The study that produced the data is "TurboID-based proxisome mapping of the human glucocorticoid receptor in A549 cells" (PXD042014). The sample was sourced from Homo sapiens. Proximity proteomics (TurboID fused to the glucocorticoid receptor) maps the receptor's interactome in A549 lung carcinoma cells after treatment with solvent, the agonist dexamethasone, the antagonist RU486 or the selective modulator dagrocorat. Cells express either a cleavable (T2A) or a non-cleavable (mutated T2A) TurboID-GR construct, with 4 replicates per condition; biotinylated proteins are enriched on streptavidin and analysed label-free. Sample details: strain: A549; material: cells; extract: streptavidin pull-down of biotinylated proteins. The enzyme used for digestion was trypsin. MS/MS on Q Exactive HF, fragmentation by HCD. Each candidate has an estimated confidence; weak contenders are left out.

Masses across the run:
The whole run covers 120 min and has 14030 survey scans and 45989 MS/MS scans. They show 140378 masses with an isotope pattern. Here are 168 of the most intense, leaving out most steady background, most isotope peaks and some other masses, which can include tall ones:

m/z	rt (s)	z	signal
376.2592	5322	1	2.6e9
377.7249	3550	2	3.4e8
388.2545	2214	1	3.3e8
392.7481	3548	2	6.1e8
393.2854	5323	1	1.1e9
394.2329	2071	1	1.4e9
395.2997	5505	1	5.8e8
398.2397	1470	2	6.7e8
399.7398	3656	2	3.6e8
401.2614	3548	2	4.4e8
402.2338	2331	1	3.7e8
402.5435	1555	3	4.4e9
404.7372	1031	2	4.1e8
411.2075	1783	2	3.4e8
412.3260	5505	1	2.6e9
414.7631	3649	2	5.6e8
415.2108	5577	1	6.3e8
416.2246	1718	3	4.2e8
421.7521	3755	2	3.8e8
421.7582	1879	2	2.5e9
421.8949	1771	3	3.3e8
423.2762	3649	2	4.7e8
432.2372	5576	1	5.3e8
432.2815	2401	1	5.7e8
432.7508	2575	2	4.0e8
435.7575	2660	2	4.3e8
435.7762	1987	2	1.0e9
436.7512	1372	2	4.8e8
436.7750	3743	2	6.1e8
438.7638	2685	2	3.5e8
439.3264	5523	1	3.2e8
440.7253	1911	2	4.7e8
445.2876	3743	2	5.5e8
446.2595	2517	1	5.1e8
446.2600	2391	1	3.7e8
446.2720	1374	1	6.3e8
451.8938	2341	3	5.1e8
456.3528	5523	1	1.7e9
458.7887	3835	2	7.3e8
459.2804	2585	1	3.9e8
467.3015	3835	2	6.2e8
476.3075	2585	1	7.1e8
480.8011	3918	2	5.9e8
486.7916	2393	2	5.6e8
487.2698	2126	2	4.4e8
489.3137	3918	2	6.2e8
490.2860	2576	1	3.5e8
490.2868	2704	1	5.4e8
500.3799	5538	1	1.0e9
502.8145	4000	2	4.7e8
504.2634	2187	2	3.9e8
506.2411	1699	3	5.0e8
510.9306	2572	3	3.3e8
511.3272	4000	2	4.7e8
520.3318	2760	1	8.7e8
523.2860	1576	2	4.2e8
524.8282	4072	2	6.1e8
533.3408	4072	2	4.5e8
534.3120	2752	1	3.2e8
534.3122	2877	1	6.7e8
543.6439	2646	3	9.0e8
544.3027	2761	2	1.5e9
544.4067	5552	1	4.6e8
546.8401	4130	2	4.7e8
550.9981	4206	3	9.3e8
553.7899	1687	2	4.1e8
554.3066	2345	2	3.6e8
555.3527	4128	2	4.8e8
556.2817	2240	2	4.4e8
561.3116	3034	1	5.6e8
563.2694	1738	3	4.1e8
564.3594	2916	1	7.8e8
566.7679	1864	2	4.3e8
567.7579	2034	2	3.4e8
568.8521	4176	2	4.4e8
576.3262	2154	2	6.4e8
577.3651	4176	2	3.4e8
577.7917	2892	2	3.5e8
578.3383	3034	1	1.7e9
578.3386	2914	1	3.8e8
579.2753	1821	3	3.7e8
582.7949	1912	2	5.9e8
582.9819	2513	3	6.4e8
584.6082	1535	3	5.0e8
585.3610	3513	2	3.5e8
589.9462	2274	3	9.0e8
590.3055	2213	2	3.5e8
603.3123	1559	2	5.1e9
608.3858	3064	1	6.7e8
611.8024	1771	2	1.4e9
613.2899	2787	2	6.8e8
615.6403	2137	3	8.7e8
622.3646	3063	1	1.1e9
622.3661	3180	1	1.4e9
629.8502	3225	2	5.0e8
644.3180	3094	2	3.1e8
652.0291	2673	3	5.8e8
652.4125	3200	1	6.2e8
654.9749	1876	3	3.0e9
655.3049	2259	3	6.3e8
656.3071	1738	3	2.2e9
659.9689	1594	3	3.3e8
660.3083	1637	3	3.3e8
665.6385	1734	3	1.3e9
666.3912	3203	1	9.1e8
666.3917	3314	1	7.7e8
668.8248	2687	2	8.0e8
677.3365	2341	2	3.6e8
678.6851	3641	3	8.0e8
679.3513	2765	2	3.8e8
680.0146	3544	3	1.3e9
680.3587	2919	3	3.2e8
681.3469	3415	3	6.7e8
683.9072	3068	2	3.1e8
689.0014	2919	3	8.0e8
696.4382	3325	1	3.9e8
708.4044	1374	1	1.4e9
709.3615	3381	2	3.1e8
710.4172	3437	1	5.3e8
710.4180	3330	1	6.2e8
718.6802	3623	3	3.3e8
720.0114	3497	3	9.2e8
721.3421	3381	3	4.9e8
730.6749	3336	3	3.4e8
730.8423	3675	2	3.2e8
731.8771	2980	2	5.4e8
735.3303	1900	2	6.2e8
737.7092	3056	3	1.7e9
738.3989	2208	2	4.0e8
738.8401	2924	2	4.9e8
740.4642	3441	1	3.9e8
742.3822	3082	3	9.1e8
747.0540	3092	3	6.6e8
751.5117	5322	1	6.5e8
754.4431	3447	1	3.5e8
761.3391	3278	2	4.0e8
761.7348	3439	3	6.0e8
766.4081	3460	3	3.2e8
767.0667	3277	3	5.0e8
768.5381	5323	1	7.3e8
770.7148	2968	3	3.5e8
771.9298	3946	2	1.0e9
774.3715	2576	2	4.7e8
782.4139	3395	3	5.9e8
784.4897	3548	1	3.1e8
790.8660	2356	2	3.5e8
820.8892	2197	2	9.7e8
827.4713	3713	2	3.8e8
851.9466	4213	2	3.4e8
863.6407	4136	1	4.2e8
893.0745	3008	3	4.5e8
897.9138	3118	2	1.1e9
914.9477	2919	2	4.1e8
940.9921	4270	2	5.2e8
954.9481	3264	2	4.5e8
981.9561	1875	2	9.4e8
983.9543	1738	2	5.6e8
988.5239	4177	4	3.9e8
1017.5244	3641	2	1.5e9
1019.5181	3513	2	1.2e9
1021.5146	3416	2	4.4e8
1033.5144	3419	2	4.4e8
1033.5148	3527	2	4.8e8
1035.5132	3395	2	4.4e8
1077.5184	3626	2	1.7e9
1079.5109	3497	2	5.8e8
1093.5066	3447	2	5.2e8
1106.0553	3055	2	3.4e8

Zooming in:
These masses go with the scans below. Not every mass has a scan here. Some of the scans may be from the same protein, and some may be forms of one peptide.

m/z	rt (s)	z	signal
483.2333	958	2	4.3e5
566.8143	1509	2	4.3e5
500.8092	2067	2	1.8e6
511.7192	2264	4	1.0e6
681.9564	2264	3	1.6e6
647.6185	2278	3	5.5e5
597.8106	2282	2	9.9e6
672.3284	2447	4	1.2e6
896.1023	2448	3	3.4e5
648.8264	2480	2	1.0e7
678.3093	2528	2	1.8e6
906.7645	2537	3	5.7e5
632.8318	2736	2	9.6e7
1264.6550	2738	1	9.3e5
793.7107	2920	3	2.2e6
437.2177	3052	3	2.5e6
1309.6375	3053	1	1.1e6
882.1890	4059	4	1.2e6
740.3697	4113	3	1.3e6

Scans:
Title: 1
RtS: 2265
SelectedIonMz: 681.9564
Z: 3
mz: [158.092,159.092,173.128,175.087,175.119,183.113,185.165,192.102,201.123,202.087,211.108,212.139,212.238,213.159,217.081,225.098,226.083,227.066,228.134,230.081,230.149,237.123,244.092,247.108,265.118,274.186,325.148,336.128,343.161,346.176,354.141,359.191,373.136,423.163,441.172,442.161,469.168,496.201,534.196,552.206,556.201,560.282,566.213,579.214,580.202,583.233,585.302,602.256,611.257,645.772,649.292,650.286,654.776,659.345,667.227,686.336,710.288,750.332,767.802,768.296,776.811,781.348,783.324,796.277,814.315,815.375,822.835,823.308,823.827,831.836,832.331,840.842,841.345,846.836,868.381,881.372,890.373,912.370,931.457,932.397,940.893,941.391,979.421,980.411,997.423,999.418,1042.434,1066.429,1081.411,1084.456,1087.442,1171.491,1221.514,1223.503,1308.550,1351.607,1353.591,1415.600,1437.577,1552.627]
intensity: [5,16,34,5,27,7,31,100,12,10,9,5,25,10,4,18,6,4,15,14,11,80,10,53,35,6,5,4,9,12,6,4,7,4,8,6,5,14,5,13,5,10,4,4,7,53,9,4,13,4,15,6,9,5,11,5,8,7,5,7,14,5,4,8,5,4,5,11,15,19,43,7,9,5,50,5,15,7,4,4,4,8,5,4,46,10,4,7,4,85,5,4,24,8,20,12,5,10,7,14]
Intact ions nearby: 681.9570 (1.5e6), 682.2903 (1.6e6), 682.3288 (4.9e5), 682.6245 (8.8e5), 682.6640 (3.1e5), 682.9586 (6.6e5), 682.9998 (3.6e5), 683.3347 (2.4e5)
Peak annotations:
m/z 175.12: y1
m/z 274.19: y2
m/z 496.20: y3
m/z 583.23: y4
m/z 868.38: y6
m/z 997.42: y7
m/z 1084.46: y8
m/z 1221.51: y9
m/z 611.26: y9++
m/z 1308.55: y10
m/z 654.78: y10++
m/z 1437.58: y11
m/z 1552.63: y12
m/z 776.81: y12++
m/z 840.84: y13++
m/z 890.37: y14++
m/z 940.89: y15++
m/z 265.12: b2
m/z 158.09: y1-NH3
m/z 979.42: y7-H2O
m/z 602.26: y9-H2O++
m/z 645.77: y10-H2O++
m/z 710.29: y11-H2O++
m/z 767.80: y12-H2O++
m/z 768.30: y12-NH3++
m/z 831.84: y13-H2O++
m/z 832.33: y13-NH3++
m/z 881.37: y14-H2O++
m/z 247.11: b2-H2O
m/z 346.18: b3-H2O
m/z 237.12: a2
m/z 173.13: int(TV-CO)
m/z 183.11: int(TV-H2O)
m/z 201.12: int(TV)
m/z 217.08: int(ES)
m/z 225.10: int(SH)
m/z 228.13: int(VQ)
m/z 244.09: int(QD)
m/z 336.13: int(ESH-H2O)
m/z 343.16: int(VQD)
m/z 354.14: int(ESH)
m/z 373.14: int(QDE)
m/z 441.17: int(ESHS)
m/z 469.17: int(DESH)
m/z 159.09: imm(W)
m/z 841.35: y13++ 13C
m/z 941.39: y15++ 13C
Call: YTVQDESHSEWVSC(+119.00)VR
Match confidence: strong
Protein: Small ribosomal subunit protein RACK1 (RACK1, P63244)

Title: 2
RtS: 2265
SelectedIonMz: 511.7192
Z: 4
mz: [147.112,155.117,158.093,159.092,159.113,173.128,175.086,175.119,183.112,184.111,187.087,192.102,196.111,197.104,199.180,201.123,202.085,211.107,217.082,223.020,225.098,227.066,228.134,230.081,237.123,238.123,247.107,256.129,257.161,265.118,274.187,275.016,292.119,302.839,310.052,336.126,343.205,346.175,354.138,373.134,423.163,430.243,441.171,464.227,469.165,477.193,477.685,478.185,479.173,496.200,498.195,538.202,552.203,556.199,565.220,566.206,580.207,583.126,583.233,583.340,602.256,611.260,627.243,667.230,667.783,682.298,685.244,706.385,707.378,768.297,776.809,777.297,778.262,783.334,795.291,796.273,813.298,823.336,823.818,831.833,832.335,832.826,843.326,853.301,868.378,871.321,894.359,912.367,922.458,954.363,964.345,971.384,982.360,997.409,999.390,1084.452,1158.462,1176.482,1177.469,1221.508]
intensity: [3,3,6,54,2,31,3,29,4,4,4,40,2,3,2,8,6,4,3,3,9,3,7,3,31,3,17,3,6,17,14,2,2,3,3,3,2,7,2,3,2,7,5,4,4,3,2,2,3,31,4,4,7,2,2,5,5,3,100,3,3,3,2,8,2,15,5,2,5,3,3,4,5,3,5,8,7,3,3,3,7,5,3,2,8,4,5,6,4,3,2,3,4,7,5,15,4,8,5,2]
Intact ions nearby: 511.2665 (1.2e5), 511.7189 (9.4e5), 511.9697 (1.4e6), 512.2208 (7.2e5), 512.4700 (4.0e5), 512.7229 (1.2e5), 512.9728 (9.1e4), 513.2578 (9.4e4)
The same neutral mass as scan 1, at another charge and at about the same time. The peaks in common include that scan's y2, y3, y4, y6, y8, y9, y9++ and y12++.
Peak annotations:
m/z 175.12: y1
m/z 274.19: y2
m/z 496.20: y3
m/z 583.23: y4
m/z 292.12: y4++
m/z 682.30: y5
m/z 868.38: y6
m/z 1084.45: y8
m/z 1221.51: y9
m/z 611.26: y9++
m/z 776.81: y12++
m/z 265.12: b2
m/z 823.34: b7
m/z 1176.48: b10
m/z 158.09: y1-NH3
m/z 257.16: y2-NH3
m/z 479.17: y3-NH3
m/z 565.22: y4-H2O
m/z 566.21: y4-NH3
m/z 602.26: y9-H2O++
m/z 768.30: y12-NH3++
m/z 831.83: y13-H2O++
m/z 247.11: b2-H2O
m/z 346.18: b3-H2O
m/z 1158.46: b10-H2O
m/z 237.12: a2
m/z 173.13: int(TV-CO)
m/z 183.11: int(TV-H2O)
m/z 197.10: int(SH-CO)
m/z 201.12: int(TV)
m/z 217.08: int(ES)
m/z 225.10: int(SH)
m/z 228.13: int(VQ)
m/z 310.05: int(SC(+119.00))
m/z 354.14: int(ESH)
m/z 373.13: int(QDE)
m/z 441.17: int(ESHS)
m/z 469.17: int(DESH)
m/z 159.09: imm(W)
Call: YTVQDESHSEWVSC(+119.00)VR
Match confidence: strong
Protein: Small ribosomal subunit protein RACK1 (RACK1, P63244)

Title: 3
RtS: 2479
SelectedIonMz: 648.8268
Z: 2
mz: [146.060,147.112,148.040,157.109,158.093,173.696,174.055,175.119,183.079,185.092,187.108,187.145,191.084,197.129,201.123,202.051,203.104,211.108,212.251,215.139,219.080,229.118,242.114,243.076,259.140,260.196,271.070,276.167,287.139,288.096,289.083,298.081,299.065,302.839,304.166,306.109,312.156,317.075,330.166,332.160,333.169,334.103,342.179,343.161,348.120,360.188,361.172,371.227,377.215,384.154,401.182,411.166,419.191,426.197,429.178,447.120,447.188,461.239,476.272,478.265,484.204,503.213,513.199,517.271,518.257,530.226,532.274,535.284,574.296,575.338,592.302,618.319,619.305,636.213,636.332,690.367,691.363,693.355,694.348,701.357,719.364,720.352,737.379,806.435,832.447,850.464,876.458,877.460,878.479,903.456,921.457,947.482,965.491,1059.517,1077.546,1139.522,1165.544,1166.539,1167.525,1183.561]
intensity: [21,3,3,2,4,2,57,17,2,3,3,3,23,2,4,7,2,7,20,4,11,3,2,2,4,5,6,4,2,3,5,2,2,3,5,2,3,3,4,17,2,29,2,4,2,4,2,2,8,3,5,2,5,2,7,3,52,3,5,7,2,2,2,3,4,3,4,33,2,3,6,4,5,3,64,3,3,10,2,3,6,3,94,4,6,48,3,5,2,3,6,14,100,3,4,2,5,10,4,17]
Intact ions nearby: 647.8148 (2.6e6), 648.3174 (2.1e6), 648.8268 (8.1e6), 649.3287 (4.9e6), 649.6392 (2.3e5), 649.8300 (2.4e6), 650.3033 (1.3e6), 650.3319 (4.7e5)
Peak annotations:
m/z 175.12: y1
m/z 276.17: y2
m/z 377.22: y3
m/z 478.27: y4
m/z 535.28: y5
m/z 636.33: y6
m/z 737.38: y7
m/z 850.46: y8
m/z 965.49: y9
m/z 1183.56: y10
m/z 332.16: b2
m/z 447.19: b3
m/z 157.11: y1-H2O
m/z 158.09: y1-NH3
m/z 259.14: y2-NH3
m/z 360.19: y3-NH3
m/z 461.24: y4-NH3
m/z 517.27: y5-H2O
m/z 518.26: y5-NH3
m/z 618.32: y6-H2O
m/z 619.31: y6-NH3
m/z 719.36: y7-H2O
m/z 720.35: y7-NH3
m/z 832.45: y8-H2O
m/z 947.48: y9-H2O
m/z 1165.54: y10-H2O
m/z 1166.54: y10-NH3
m/z 429.18: b3-H2O
m/z 304.17: a2
m/z 419.19: a3
m/z 185.09: int(TT-H2O)
m/z 187.15: int(LT-CO)
m/z 197.13: int(LT-H2O)
m/z 201.12: int(DL-CO)
m/z 203.10: int(TT)
m/z 215.14: int(LT)
m/z 229.12: int(DL)
m/z 306.11: int(W(+31.99)D-CO)
m/z 312.16: int(DLT-H2O)
m/z 330.17: int(DLT)
m/z 334.10: int(W(+31.99)D)
m/z 361.17: int(TTGT)
Call: LW(+31.99)DLTTGTTTR
Match confidence: strong
Protein: Small ribosomal subunit protein RACK1 (RACK1, P63244)

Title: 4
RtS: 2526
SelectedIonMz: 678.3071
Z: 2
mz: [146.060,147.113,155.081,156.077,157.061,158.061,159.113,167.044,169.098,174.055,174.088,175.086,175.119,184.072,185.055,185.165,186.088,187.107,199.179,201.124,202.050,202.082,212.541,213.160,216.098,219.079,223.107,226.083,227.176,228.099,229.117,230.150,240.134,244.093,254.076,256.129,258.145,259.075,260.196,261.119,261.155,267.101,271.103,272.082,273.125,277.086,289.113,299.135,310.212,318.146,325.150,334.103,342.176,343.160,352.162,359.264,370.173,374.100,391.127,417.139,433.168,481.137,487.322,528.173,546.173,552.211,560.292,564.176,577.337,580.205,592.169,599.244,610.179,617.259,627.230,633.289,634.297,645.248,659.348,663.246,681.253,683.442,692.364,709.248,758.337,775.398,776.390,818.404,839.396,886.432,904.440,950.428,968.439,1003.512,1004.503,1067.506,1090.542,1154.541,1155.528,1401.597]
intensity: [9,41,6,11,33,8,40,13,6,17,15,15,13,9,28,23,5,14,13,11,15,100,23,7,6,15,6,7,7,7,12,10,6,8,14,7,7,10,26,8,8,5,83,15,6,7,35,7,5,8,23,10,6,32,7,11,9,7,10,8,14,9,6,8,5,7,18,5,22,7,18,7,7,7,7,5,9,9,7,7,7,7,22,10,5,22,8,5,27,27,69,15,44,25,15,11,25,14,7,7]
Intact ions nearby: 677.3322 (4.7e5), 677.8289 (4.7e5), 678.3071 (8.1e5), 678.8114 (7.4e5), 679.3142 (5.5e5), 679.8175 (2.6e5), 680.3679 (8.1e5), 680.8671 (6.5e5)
Peak annotations:
m/z 147.11: y1
m/z 260.20: y2
m/z 359.26: y3
m/z 577.34: y4
m/z 692.36: y5
m/z 839.40: y6
m/z 968.44: y7
m/z 1067.51: y8
m/z 1154.54: y9
m/z 202.08: b2
m/z 289.11: b3
m/z 775.40: y6-CH4SO
m/z 904.44: y7-CH4SO
m/z 950.43: y7-H2O
m/z 1003.51: y8-CH4SO
m/z 1090.54: y9-CH4SO
m/z 184.07: b2-H2O
m/z 185.06: b2-NH3
m/z 271.10: b3-H2O
m/z 370.17: b4-H2O
m/z 174.09: a2
m/z 261.12: a3
m/z 433.17: int(DW(+31.99)V)
m/z 481.14: int(M(+15.99)DW(+31.99))
m/z 580.21: int(M(+15.99)DW(+31.99)V)
m/z 610.18: int(EM(+15.99)DW(+31.99))
Call: SNSVEM(+15.99)DW(+31.99)VLK
Match confidence: strong
Protein: Heterogeneous nuclear ribonucleoprotein H2 (HNRNPH2, P55795)

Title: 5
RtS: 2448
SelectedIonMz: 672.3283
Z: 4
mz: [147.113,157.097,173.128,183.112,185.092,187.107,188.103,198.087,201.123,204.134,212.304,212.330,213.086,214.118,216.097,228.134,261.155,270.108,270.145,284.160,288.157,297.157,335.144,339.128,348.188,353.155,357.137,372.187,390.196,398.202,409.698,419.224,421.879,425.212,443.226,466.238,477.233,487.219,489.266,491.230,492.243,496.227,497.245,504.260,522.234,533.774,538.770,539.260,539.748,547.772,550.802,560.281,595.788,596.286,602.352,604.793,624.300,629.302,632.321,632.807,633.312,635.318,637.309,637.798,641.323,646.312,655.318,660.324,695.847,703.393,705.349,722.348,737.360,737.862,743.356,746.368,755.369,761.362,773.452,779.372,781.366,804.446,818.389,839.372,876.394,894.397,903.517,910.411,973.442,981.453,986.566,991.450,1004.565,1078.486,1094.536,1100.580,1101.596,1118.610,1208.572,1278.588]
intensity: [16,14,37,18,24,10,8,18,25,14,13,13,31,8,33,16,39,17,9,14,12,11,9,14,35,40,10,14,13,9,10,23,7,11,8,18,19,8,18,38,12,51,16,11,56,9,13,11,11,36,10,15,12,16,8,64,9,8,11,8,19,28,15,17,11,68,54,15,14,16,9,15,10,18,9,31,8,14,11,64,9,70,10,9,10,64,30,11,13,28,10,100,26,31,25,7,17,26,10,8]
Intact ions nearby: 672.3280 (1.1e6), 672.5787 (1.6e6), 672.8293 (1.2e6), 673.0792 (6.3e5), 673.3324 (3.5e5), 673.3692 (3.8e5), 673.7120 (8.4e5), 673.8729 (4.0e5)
Peak annotations:
m/z 147.11: y1
m/z 204.13: y2
m/z 261.16: y3
m/z 348.19: y4
m/z 419.22: y5
m/z 522.23: y6
m/z 635.32: y7
m/z 722.35: y8
m/z 779.37: y9
m/z 894.40: y10
m/z 991.45: y11
m/z 496.23: y11++
m/z 1078.49: y12
m/z 539.75: y12++
m/z 1278.59: y14
m/z 216.10: b2
m/z 353.16: b3
m/z 466.24: b4
m/z 660.32: b6
m/z 761.36: b7
m/z 818.39: b8
m/z 409.70: b8++
m/z 981.45: b9
m/z 491.23: b9++
m/z 1094.54: b10
m/z 547.77: b10++
m/z 1208.57: b11
m/z 604.79: b11++
m/z 655.32: b12++
m/z 755.37: b14++
m/z 187.11: y2-NH3
m/z 876.39: y10-H2O
m/z 973.44: y11-H2O
m/z 487.22: y11-H2O++
m/z 198.09: b2-H2O
m/z 335.14: b3-H2O
m/z 743.36: b7-H2O
m/z 538.77: b10-H2O++
m/z 539.26: b10-NH3++
m/z 595.79: b11-H2O++
m/z 596.29: b11-NH3++
m/z 646.31: b12-H2O++
m/z 695.85: b13-H2O++
m/z 746.37: b14-H2O++
m/z 188.10: a2
m/z 632.32: a6
m/z 157.10: int(SP-CO)
m/z 173.13: int(TV-CO)
m/z 183.11: int(TV-H2O)
m/z 185.09: int(SP)
m/z 201.12: int(TV)
m/z 213.09: int(PD)
m/z 228.13: int(LN)
m/z 270.11: int(PDG)
m/z 270.15: int(TVS-H2O)
m/z 284.16: int(VSP)
m/z 288.16: int(TVS)
m/z 357.14: int(SPDG)
m/z 492.24: int(YLNT)
Call: TNHIGHTGYLNTVTVSPDGSLCASGGK
Match confidence: very strong
Protein: Small ribosomal subunit protein RACK1 (RACK1, P63244)

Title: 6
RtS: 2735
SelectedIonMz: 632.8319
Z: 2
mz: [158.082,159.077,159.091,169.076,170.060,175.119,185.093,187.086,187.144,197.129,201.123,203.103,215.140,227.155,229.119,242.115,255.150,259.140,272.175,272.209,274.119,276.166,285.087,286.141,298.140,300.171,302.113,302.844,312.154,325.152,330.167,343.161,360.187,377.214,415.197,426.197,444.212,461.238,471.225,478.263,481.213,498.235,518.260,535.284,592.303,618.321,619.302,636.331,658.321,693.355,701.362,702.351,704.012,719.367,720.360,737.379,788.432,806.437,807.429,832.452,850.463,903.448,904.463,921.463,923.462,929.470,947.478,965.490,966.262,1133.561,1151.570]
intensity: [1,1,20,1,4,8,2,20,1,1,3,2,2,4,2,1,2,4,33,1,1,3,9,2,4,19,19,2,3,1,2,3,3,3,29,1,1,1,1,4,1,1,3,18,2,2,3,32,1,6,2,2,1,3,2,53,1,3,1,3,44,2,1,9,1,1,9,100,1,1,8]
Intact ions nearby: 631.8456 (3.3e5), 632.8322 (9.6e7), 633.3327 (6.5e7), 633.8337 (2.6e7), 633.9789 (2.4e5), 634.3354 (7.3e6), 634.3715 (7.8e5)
Relative to scan 3, this peptide measures about 31.99 Da lighter. The peaks in common include scan 3's y2, y3, y4, y5, y6, y7, y8 and y9. Shifted by that mass: scan 3's b2 to 300.17, b3 to 415.20, y10 to 1151.57.
Peak annotations:
m/z 175.12: y1
m/z 276.17: y2
m/z 377.21: y3
m/z 478.26: y4
m/z 535.28: y5
m/z 636.33: y6
m/z 737.38: y7
m/z 850.46: y8
m/z 965.49: y9
m/z 1151.57: y10
m/z 300.17: b2
m/z 415.20: b3
m/z 259.14: y2-NH3
m/z 360.19: y3-NH3
m/z 461.24: y4-NH3
m/z 518.26: y5-NH3
m/z 618.32: y6-H2O
m/z 619.30: y6-NH3
m/z 719.37: y7-H2O
m/z 720.36: y7-NH3
m/z 832.45: y8-H2O
m/z 947.48: y9-H2O
m/z 1133.56: y10-H2O
m/z 272.18: a2
m/z 159.08: int(TG)
m/z 185.09: int(TT-H2O)
m/z 187.14: int(LT-CO)
m/z 197.13: int(LT-H2O)
m/z 201.12: int(DL-CO)
m/z 203.10: int(TT)
m/z 215.14: int(LT)
m/z 229.12: int(DL)
m/z 274.12: int(WD-CO)
m/z 302.11: int(WD)
m/z 312.15: int(DLT-H2O)
m/z 330.17: int(DLT)
m/z 159.09: imm(W)
Call: LWDLTTGTTTR
Match confidence: very strong
Protein: Small ribosomal subunit protein RACK1 (RACK1, P63244)

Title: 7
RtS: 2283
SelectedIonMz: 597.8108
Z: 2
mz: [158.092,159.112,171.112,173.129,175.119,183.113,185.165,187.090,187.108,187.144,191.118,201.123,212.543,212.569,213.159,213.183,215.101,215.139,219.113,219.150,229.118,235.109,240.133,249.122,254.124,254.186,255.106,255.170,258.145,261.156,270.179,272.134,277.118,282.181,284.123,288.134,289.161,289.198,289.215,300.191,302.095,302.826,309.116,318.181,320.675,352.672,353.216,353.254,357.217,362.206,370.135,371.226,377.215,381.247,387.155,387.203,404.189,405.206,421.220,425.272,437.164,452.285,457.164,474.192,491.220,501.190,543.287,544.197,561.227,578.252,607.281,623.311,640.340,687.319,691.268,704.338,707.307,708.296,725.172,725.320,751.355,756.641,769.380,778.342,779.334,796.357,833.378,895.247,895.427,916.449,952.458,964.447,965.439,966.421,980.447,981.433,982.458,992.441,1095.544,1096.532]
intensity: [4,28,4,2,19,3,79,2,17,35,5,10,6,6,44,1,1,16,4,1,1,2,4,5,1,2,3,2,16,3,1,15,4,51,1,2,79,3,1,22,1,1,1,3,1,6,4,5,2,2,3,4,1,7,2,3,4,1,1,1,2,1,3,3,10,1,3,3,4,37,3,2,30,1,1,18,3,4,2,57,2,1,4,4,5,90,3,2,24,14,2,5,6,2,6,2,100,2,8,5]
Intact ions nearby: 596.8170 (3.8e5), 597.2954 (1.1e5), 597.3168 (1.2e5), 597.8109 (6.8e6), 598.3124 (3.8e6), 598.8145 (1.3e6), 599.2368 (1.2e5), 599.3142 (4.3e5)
Peak annotations:
m/z 175.12: y1
m/z 289.16: y2
m/z 404.19: y3
m/z 491.22: y4
m/z 578.25: y5
m/z 725.32: y6
m/z 796.36: y7
m/z 895.43: y8
m/z 982.46: y9
m/z 1095.54: y10
m/z 213.16: b2
m/z 300.19: b3
m/z 158.09: y1-NH3
m/z 272.13: y2-NH3
m/z 474.19: y4-NH3
m/z 561.23: y5-NH3
m/z 707.31: y6-H2O
m/z 708.30: y6-NH3
m/z 778.34: y7-H2O
m/z 779.33: y7-NH3
m/z 964.45: y9-H2O
m/z 965.44: y9-NH3
m/z 282.18: b3-H2O
m/z 381.25: b4-H2O
m/z 452.29: b5-H2O
m/z 185.17: a2
m/z 159.11: int(SV-CO)
m/z 171.11: int(VA)
m/z 173.13: int(LS-CO)
m/z 183.11: int(LS-H2O)
m/z 187.11: int(SV)
m/z 191.12: int(AF-CO)
m/z 201.12: int(LS)
m/z 219.11: int(AF)
m/z 235.11: int(FS)
m/z 240.13: int(SVA-H2O)
m/z 258.15: int(SVA)
m/z 318.18: int(VAF)
m/z 371.23: int(LSVA)
m/z 437.16: int(FSSD)
Call: VLSVAFSSDNR
Match confidence: very strong
Protein: Small ribosomal subunit protein RACK1 (RACK1, P63244)

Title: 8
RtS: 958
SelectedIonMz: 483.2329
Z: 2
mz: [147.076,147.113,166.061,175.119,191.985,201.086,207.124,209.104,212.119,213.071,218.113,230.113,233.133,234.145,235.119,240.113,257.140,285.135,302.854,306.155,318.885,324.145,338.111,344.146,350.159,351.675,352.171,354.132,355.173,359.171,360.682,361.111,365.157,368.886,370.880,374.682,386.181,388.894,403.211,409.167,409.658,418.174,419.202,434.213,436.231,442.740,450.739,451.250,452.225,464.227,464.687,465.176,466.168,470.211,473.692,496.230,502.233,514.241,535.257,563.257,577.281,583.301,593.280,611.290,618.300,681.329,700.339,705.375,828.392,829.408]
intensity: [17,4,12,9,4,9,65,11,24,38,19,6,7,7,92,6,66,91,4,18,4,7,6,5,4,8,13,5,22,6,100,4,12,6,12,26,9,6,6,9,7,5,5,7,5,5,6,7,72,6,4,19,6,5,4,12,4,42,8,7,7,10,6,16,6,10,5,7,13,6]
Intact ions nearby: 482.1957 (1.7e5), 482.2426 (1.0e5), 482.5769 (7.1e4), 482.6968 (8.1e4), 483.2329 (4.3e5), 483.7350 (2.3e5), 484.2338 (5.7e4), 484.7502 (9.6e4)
Peak annotations:
m/z 147.08: y1
m/z 218.11: y2
m/z 355.17: y3
m/z 452.23: y4
m/z 681.33: y6
m/z 828.39: y7
m/z 285.14: b2
m/z 386.18: b3
m/z 514.24: b4
m/z 611.29: b5
m/z 306.16: b5++
m/z 374.68: b6++
m/z 201.09: y2-NH3
m/z 434.21: y4-H2O
m/z 563.26: y5-NH3
m/z 496.23: b4-H2O
m/z 593.28: b5-H2O
m/z 257.14: a2
m/z 583.30: a5
m/z 207.12: int(PH-CO)
m/z 209.10: int(HA)
m/z 230.11: int(TQ)
m/z 235.12: int(PH)
m/z 464.23: int(TQPH)
Call: HFTQPHAQ
Match confidence: very strong
Protein: Malonate--CoA ligase ACSF3, mitochondrial (ACSF3, Q4G176)

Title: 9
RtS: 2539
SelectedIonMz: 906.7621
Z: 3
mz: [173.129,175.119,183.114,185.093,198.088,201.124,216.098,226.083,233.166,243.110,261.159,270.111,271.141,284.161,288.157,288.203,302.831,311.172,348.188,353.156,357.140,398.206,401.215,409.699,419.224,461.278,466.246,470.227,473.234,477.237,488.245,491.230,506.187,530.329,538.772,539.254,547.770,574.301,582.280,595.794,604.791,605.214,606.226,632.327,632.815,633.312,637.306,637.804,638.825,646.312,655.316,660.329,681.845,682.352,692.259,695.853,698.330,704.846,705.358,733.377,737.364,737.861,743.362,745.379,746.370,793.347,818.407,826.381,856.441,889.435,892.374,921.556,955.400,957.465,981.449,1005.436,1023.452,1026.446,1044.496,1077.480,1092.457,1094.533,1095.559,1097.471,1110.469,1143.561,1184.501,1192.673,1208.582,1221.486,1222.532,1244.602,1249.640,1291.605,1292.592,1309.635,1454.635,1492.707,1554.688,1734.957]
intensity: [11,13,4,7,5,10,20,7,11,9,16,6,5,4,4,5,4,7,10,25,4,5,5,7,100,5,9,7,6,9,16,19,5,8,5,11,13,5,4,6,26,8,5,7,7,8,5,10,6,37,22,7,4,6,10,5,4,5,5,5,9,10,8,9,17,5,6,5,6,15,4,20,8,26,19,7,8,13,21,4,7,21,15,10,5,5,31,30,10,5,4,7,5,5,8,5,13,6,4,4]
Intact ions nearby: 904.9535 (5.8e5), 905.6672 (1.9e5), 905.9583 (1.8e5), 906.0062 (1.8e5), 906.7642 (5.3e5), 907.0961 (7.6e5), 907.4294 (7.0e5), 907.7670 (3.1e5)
Relative to scan 5, this peptide measures about 31.98 Da heavier. Shared peaks include scan 5's b10, b10++, b11, b11++, b12++, y3, y4 and y5. Moved by the same mass: that scan's y11 to 1023.45, y12 to 1110.47.
Peak annotations:
m/z 261.16: y3
m/z 348.19: y4
m/z 419.22: y5
m/z 1023.45: y11
m/z 1110.47: y12
m/z 216.10: b2
m/z 353.16: b3
m/z 466.25: b4
m/z 660.33: b6
m/z 409.70: b8++
m/z 981.45: b9
m/z 491.23: b9++
m/z 1094.53: b10
m/z 547.77: b10++
m/z 1208.58: b11
m/z 604.79: b11++
m/z 1309.64: b12
m/z 655.32: b12++
m/z 704.85: b13++
m/z 401.22: y5-H2O
m/z 793.35: y9-H2O
m/z 1005.44: y11-H2O
m/z 1092.46: y12-H2O
m/z 198.09: b2-H2O
m/z 743.36: b7-H2O
m/z 538.77: b10-H2O++
m/z 539.25: b10-NH3++
m/z 595.79: b11-H2O++
m/z 1291.61: b12-H2O
m/z 1292.59: b12-NH3
m/z 646.31: b12-H2O++
m/z 695.85: b13-H2O++
m/z 1492.71: b14-NH3
m/z 746.37: b14-H2O++
m/z 632.33: a6
m/z 173.13: int(TV-CO)
m/z 183.11: int(TV-H2O)
m/z 185.09: int(SP)
m/z 201.12: int(TV)
m/z 270.11: int(PDG)
m/z 284.16: int(VSP)
m/z 288.16: int(TVS)
m/z 357.14: int(SPDG)
m/z 470.23: int(PDGSL)
Call: TNHIGHTGYLNTVTVSPDGSLC(+31.99)ASGGK
Match confidence: strong
Protein: Small ribosomal subunit protein RACK1 (RACK1, P63244)

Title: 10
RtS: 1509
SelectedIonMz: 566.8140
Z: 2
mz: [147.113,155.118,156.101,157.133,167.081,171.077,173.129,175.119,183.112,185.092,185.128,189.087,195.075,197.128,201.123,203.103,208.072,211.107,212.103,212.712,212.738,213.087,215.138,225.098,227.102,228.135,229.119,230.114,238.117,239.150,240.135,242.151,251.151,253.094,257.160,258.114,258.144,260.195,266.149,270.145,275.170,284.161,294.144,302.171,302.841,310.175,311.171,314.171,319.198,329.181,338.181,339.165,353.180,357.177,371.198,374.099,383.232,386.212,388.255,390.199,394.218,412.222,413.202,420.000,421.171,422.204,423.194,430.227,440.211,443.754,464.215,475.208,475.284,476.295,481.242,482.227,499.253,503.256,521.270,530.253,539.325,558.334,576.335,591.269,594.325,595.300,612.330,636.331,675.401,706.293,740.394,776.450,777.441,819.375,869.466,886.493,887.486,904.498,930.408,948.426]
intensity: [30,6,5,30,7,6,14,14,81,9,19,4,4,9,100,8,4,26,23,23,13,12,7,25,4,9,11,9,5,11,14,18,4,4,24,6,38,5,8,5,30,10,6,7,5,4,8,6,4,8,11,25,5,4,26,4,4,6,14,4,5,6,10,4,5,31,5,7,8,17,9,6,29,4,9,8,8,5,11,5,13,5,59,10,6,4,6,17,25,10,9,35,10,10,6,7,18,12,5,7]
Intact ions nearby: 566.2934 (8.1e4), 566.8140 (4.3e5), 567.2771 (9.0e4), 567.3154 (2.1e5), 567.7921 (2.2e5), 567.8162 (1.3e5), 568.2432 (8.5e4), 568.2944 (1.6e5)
Peak annotations:
m/z 147.11: y1
m/z 275.17: y2
m/z 388.26: y3
m/z 475.28: y4
m/z 576.34: y5
m/z 675.40: y6
m/z 776.45: y7
m/z 904.50: y8
m/z 229.12: b2
m/z 357.18: b3
m/z 257.16: y2-H2O
m/z 258.14: y2-NH3
m/z 886.49: y8-H2O
m/z 887.49: y8-NH3
m/z 443.75: y8-H2O++
m/z 211.11: b2-H2O
m/z 339.17: b3-H2O
m/z 440.21: b4-H2O
m/z 201.12: a2
m/z 329.18: a3
m/z 284.16: int(TVT-H2O)
m/z 302.17: int(TVT)
m/z 430.23: int(QTVT)
Call: EVQTVTSIQK
Match confidence: very strong
Protein: Ribosome quality control complex subunit NEMF (NEMF, O60524)
Probable co-eluting peptide: ALELDSNNEK (2+), giving b2 185.13, b3 314.17, y3 390.20, y5 591.27, y8 948.43

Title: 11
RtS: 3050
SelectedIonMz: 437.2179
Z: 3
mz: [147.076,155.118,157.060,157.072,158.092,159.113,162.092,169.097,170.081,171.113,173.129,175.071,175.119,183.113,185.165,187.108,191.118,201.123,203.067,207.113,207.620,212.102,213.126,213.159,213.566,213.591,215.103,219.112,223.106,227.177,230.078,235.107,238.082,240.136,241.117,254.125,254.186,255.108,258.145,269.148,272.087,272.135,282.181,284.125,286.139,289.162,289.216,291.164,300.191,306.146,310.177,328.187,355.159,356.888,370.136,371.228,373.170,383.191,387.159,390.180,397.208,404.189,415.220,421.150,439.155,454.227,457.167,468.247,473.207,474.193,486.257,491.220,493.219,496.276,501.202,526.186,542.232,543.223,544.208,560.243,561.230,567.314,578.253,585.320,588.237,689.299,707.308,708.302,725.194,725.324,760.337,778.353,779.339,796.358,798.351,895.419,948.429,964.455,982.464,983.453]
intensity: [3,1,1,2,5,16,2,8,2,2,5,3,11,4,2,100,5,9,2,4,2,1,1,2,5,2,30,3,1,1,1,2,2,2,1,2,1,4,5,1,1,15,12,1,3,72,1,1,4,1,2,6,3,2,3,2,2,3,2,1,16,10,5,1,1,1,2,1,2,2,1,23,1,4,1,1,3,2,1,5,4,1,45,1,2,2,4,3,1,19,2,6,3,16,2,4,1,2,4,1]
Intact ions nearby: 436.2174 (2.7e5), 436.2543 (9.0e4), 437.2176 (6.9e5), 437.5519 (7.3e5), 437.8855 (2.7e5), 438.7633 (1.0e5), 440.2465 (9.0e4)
Relative to scan 7, this peptide measures about 115.02 Da heavier. The peaks in common include scan 7's y2, y3, y4, y5, y6, y7, y8 and y9. Shifted by that mass: that scan's b2 to 328.19 (b3 here), b3 to 415.22 (b4 here).
Peak annotations:
m/z 175.12: y1
m/z 289.16: y2
m/z 404.19: y3
m/z 491.22: y4
m/z 578.25: y5
m/z 725.32: y6
m/z 796.36: y7
m/z 895.42: y8
m/z 982.46: y9
m/z 215.10: b2
m/z 328.19: b3
m/z 415.22: b4
m/z 585.32: b6
m/z 158.09: y1-NH3
m/z 272.14: y2-NH3
m/z 387.16: y3-NH3
m/z 473.21: y4-H2O
m/z 474.19: y4-NH3
m/z 560.24: y5-H2O
m/z 561.23: y5-NH3
m/z 707.31: y6-H2O
m/z 778.35: y7-H2O
m/z 779.34: y7-NH3
m/z 964.46: y9-H2O
m/z 310.18: b3-H2O
m/z 397.21: b4-H2O
m/z 496.28: b5-H2O
m/z 567.31: b6-H2O
m/z 187.11: a2
m/z 300.19: a3
m/z 147.08: int(SS-CO)
m/z 157.06: int(SS-H2O)
m/z 171.11: int(VA)
m/z 173.13: int(LS-CO)
m/z 175.07: int(SS)
m/z 183.11: int(LS-H2O)
m/z 185.17: int(VL-CO)
m/z 191.12: int(AF-CO)
m/z 201.12: int(LS)
m/z 203.07: int(SD)
m/z 207.11: int(FS-CO)
m/z 213.16: int(VL)
m/z 219.11: int(AF)
m/z 230.08: int(DN)
m/z 235.11: int(FS)
m/z 240.14: int(SVA-H2O)
m/z 258.15: int(SVA)
m/z 306.15: int(AFS)
m/z 371.23: int(LSVA)
Call: DVLSVAFSSDNR
Match confidence: very strong
Protein: Small ribosomal subunit protein RACK1 (RACK1, P63244)

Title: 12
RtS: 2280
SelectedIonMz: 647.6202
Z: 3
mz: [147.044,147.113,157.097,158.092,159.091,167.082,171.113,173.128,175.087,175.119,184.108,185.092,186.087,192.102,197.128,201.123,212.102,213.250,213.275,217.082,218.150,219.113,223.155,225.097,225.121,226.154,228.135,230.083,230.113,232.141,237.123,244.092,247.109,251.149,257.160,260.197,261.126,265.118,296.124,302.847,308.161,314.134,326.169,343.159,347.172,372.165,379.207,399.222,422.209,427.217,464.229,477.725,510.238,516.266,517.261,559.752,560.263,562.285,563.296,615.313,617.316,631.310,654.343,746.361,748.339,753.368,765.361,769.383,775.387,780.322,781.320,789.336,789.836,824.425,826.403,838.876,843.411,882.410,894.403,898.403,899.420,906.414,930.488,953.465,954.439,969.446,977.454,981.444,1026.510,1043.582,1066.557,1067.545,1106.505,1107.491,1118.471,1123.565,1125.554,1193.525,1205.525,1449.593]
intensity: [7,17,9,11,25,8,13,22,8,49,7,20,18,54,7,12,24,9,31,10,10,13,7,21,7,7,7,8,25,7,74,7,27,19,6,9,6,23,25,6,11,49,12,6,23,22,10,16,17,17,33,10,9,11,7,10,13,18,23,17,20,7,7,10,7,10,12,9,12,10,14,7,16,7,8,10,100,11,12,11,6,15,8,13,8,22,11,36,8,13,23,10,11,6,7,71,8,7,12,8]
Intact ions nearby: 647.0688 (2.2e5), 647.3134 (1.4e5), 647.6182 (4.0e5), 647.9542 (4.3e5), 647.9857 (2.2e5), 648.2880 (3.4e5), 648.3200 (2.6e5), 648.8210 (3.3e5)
Against scan 1, this peptide measures about 103.01 Da lighter. The peaks in common include that scan's b2 and y1. Shifted by that mass, divided by the ion's charge: that scan's y6 to 765.36, y7 to 894.40, y8 to 981.44, y9++ to 559.75, y10 to 1205.53.
Peak annotations:
m/z 175.12: y1
m/z 464.23: y4
m/z 563.30: y5
m/z 765.36: y6
m/z 894.40: y7
m/z 981.44: y8
m/z 559.75: y9++
m/z 1205.53: y10
m/z 1449.59: y12
m/z 789.34: y13++
m/z 838.88: y14++
m/z 265.12: b2
m/z 158.09: y1-NH3
m/z 257.16: y2-NH3
m/z 748.34: y6-NH3
m/z 780.32: y13-H2O++
m/z 247.11: b2-H2O
m/z 237.12: a2
m/z 343.16: int(VQD)
m/z 159.09: imm(W)
Call: YTVQDESHSEW(+15.99)VSCVR
Match confidence: strong
Protein: Small ribosomal subunit protein RACK1 (RACK1, P63244)

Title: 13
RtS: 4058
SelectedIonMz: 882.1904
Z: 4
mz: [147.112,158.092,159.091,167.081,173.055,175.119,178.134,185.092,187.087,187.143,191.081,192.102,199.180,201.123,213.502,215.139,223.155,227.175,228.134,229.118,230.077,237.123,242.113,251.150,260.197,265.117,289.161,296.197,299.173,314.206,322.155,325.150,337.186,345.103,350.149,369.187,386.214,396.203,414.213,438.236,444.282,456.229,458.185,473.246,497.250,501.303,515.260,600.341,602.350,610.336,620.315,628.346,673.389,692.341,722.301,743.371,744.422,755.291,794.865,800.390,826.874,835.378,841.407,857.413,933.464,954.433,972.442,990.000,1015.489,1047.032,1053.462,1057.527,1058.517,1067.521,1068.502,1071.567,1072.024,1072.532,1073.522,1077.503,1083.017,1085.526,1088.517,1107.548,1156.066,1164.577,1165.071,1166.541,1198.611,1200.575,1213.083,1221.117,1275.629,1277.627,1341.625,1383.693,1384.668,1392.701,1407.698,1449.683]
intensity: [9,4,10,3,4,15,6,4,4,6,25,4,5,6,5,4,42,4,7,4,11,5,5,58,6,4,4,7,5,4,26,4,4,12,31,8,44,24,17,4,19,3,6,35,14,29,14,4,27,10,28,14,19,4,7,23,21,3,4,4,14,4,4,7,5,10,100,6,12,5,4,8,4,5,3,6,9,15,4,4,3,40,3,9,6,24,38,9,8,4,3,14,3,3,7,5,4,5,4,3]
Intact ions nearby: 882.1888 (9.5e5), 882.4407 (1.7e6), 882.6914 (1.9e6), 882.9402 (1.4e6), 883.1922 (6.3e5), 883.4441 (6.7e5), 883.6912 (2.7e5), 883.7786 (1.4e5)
Peak annotations:
m/z 147.11: y1
m/z 260.20: y2
m/z 444.28: y4
m/z 501.30: y5
m/z 602.35: y6
m/z 673.39: y7
m/z 744.42: y8
m/z 1015.49: y18++
m/z 1072.02: y19++
m/z 1107.55: y20++
m/z 1164.58: y21++
m/z 1221.12: y22++
m/z 1449.68: y27++
m/z 251.15: b2
m/z 414.21: b3
m/z 515.26: b4
m/z 628.35: b5
m/z 743.37: b6
m/z 800.39: b7
m/z 857.41: b8
m/z 972.44: b9
m/z 1085.53: b10
m/z 1198.61: b11
m/z 1383.69: b13
m/z 692.34: b13++
m/z 1156.07: y21-NH3++
m/z 396.20: b3-H2O
m/z 497.25: b4-H2O
m/z 610.34: b5-H2O
m/z 954.43: b9-H2O
m/z 1067.52: b10-H2O
m/z 223.16: a2
m/z 386.21: a3
m/z 1057.53: a10
m/z 167.08: int(SP-H2O)
m/z 173.06: int(DG)
m/z 185.09: int(SP)
m/z 187.14: int(TL-CO)
m/z 199.18: int(II-CO)
m/z 201.12: int(SI)
m/z 215.14: int(TL)
m/z 227.18: int(II)
m/z 228.13: int(IN)
m/z 229.12: int(LD)
m/z 230.08: int(DGG)
m/z 237.12: int(YT-CO)
m/z 242.11: int(GPS)
m/z 265.12: int(YT)
m/z 299.17: int(INA)
m/z 345.10: int(DGGD)
m/z 159.09: imm(W)
m/z 1072.53: y19++ 13C
m/z 1165.07: y21++ 13C
Call: HLYTLDGGDIINALCFSPNRYW(+15.99)LCAATGPSIK
Match confidence: moderate
Protein: Small ribosomal subunit protein RACK1 (RACK1, P63244), if the peptide is right

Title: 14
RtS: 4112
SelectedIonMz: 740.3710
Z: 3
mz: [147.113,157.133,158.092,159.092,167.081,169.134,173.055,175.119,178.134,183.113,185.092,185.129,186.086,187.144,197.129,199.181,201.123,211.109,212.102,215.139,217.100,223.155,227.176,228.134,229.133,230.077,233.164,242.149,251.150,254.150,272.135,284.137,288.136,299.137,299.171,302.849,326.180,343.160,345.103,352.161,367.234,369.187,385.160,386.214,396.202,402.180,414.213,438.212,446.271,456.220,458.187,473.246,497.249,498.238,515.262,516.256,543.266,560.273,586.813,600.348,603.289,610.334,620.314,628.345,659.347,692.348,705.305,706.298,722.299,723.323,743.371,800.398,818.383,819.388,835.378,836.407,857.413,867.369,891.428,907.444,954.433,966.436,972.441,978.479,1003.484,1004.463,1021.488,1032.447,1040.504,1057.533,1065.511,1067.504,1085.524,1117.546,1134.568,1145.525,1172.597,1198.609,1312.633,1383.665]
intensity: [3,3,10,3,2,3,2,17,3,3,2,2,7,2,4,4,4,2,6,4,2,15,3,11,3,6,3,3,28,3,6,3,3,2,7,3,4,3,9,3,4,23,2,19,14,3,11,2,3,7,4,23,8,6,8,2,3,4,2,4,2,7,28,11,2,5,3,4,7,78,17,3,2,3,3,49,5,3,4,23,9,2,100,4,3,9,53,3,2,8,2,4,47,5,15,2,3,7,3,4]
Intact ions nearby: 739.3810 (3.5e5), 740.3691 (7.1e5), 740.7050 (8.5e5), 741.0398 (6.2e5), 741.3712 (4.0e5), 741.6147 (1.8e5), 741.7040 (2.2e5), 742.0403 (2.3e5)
Peak annotations:
m/z 175.12: y1
m/z 386.21: y3
m/z 473.25: y4
m/z 620.31: y5
m/z 723.32: y6
m/z 836.41: y7
m/z 907.44: y8
m/z 1021.49: y9
m/z 1134.57: y10
m/z 251.15: b2
m/z 414.21: b3
m/z 515.26: b4
m/z 628.35: b5
m/z 743.37: b6
m/z 800.40: b7
m/z 857.41: b8
m/z 972.44: b9
m/z 1085.52: b10
m/z 543.27: b10++
m/z 1198.61: b11
m/z 692.35: b13++
m/z 158.09: y1-NH3
m/z 272.14: y2-NH3
m/z 369.19: y3-NH3
m/z 456.22: y4-NH3
m/z 603.29: y5-NH3
m/z 706.30: y6-NH3
m/z 819.39: y7-NH3
m/z 1003.48: y9-H2O
m/z 1004.46: y9-NH3
m/z 1117.55: y10-NH3
m/z 396.20: b3-H2O
m/z 497.25: b4-H2O
m/z 610.33: b5-H2O
m/z 954.43: b9-H2O
m/z 223.16: a2
m/z 600.35: a5
m/z 1057.53: a10
m/z 157.13: int(AL-CO)
m/z 167.08: int(SP-H2O)
m/z 173.06: int(DG)
m/z 185.09: int(SP)
m/z 185.13: int(AL)
m/z 186.09: int(NA)
m/z 187.14: int(TL-CO)
m/z 197.13: int(TL-H2O)
m/z 199.18: int(II-CO)
m/z 212.10: int(PN)
m/z 215.14: int(TL)
m/z 217.10: int(LC)
m/z 227.18: int(II)
m/z 228.13: int(IN)
m/z 230.08: int(DGG)
m/z 288.14: int(ALC)
m/z 299.14: int(SPN)
m/z 299.17: int(INA)
m/z 343.16: int(LDGG)
m/z 345.10: int(DGGD)
m/z 402.18: int(NALC)
Call: HLYTLDGGDIINALCFSPNR
Match confidence: very strong
Protein: Small ribosomal subunit protein RACK1 (RACK1, P63244)

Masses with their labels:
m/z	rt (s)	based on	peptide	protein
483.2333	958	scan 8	HFTQPHAQ	ACSF3
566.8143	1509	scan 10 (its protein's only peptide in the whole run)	EVQTVTSIQK	NEMF (rests on one peptide)
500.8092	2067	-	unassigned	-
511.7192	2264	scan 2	YTVQDESHSEWVSC(+119.00)VR	RACK1
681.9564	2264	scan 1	YTVQDESHSEWVSC(+119.00)VR	RACK1
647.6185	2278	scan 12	YTVQDESHSEW(+15.99)VSCVR	RACK1
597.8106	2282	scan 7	VLSVAFSSDNR	RACK1
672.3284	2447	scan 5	TNHIGHTGYLNTVTVSPDGSLCASGGK	RACK1
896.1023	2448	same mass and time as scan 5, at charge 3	TNHIGHTGYLNTVTVSPDGSLCASGGK	RACK1
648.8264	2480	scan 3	LW(+31.99)DLTTGTTTR	RACK1
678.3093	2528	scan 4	SNSVEM(+15.99)DW(+31.99)VLK	HNRNPH2
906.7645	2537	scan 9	TNHIGHTGYLNTVTVSPDGSLC(+31.99)ASGGK	RACK1
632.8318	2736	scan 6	LWDLTTGTTTR	RACK1
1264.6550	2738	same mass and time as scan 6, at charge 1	LWDLTTGTTTR	RACK1
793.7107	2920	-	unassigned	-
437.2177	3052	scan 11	DVLSVAFSSDNR	RACK1
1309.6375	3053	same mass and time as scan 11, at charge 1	DVLSVAFSSDNR	RACK1
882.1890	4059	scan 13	HLYTLDGGDIINALCFSPNRYW(+15.99)LCAATGPSIK (uncertain)	RACK1, if the peptide is right
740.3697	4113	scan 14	HLYTLDGGDIINALCFSPNR	RACK1

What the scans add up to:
- Scans 1, 2, 3, 5, 6, 7, 9, 11, 12 and 14: 6 peptides of Small ribosomal subunit protein RACK1 (RACK1, P63244). These scans cover residues 89-99, 107-118, 140-155, 186-212 and 226-245 of its 317 residues. Scan 13 may belong here too.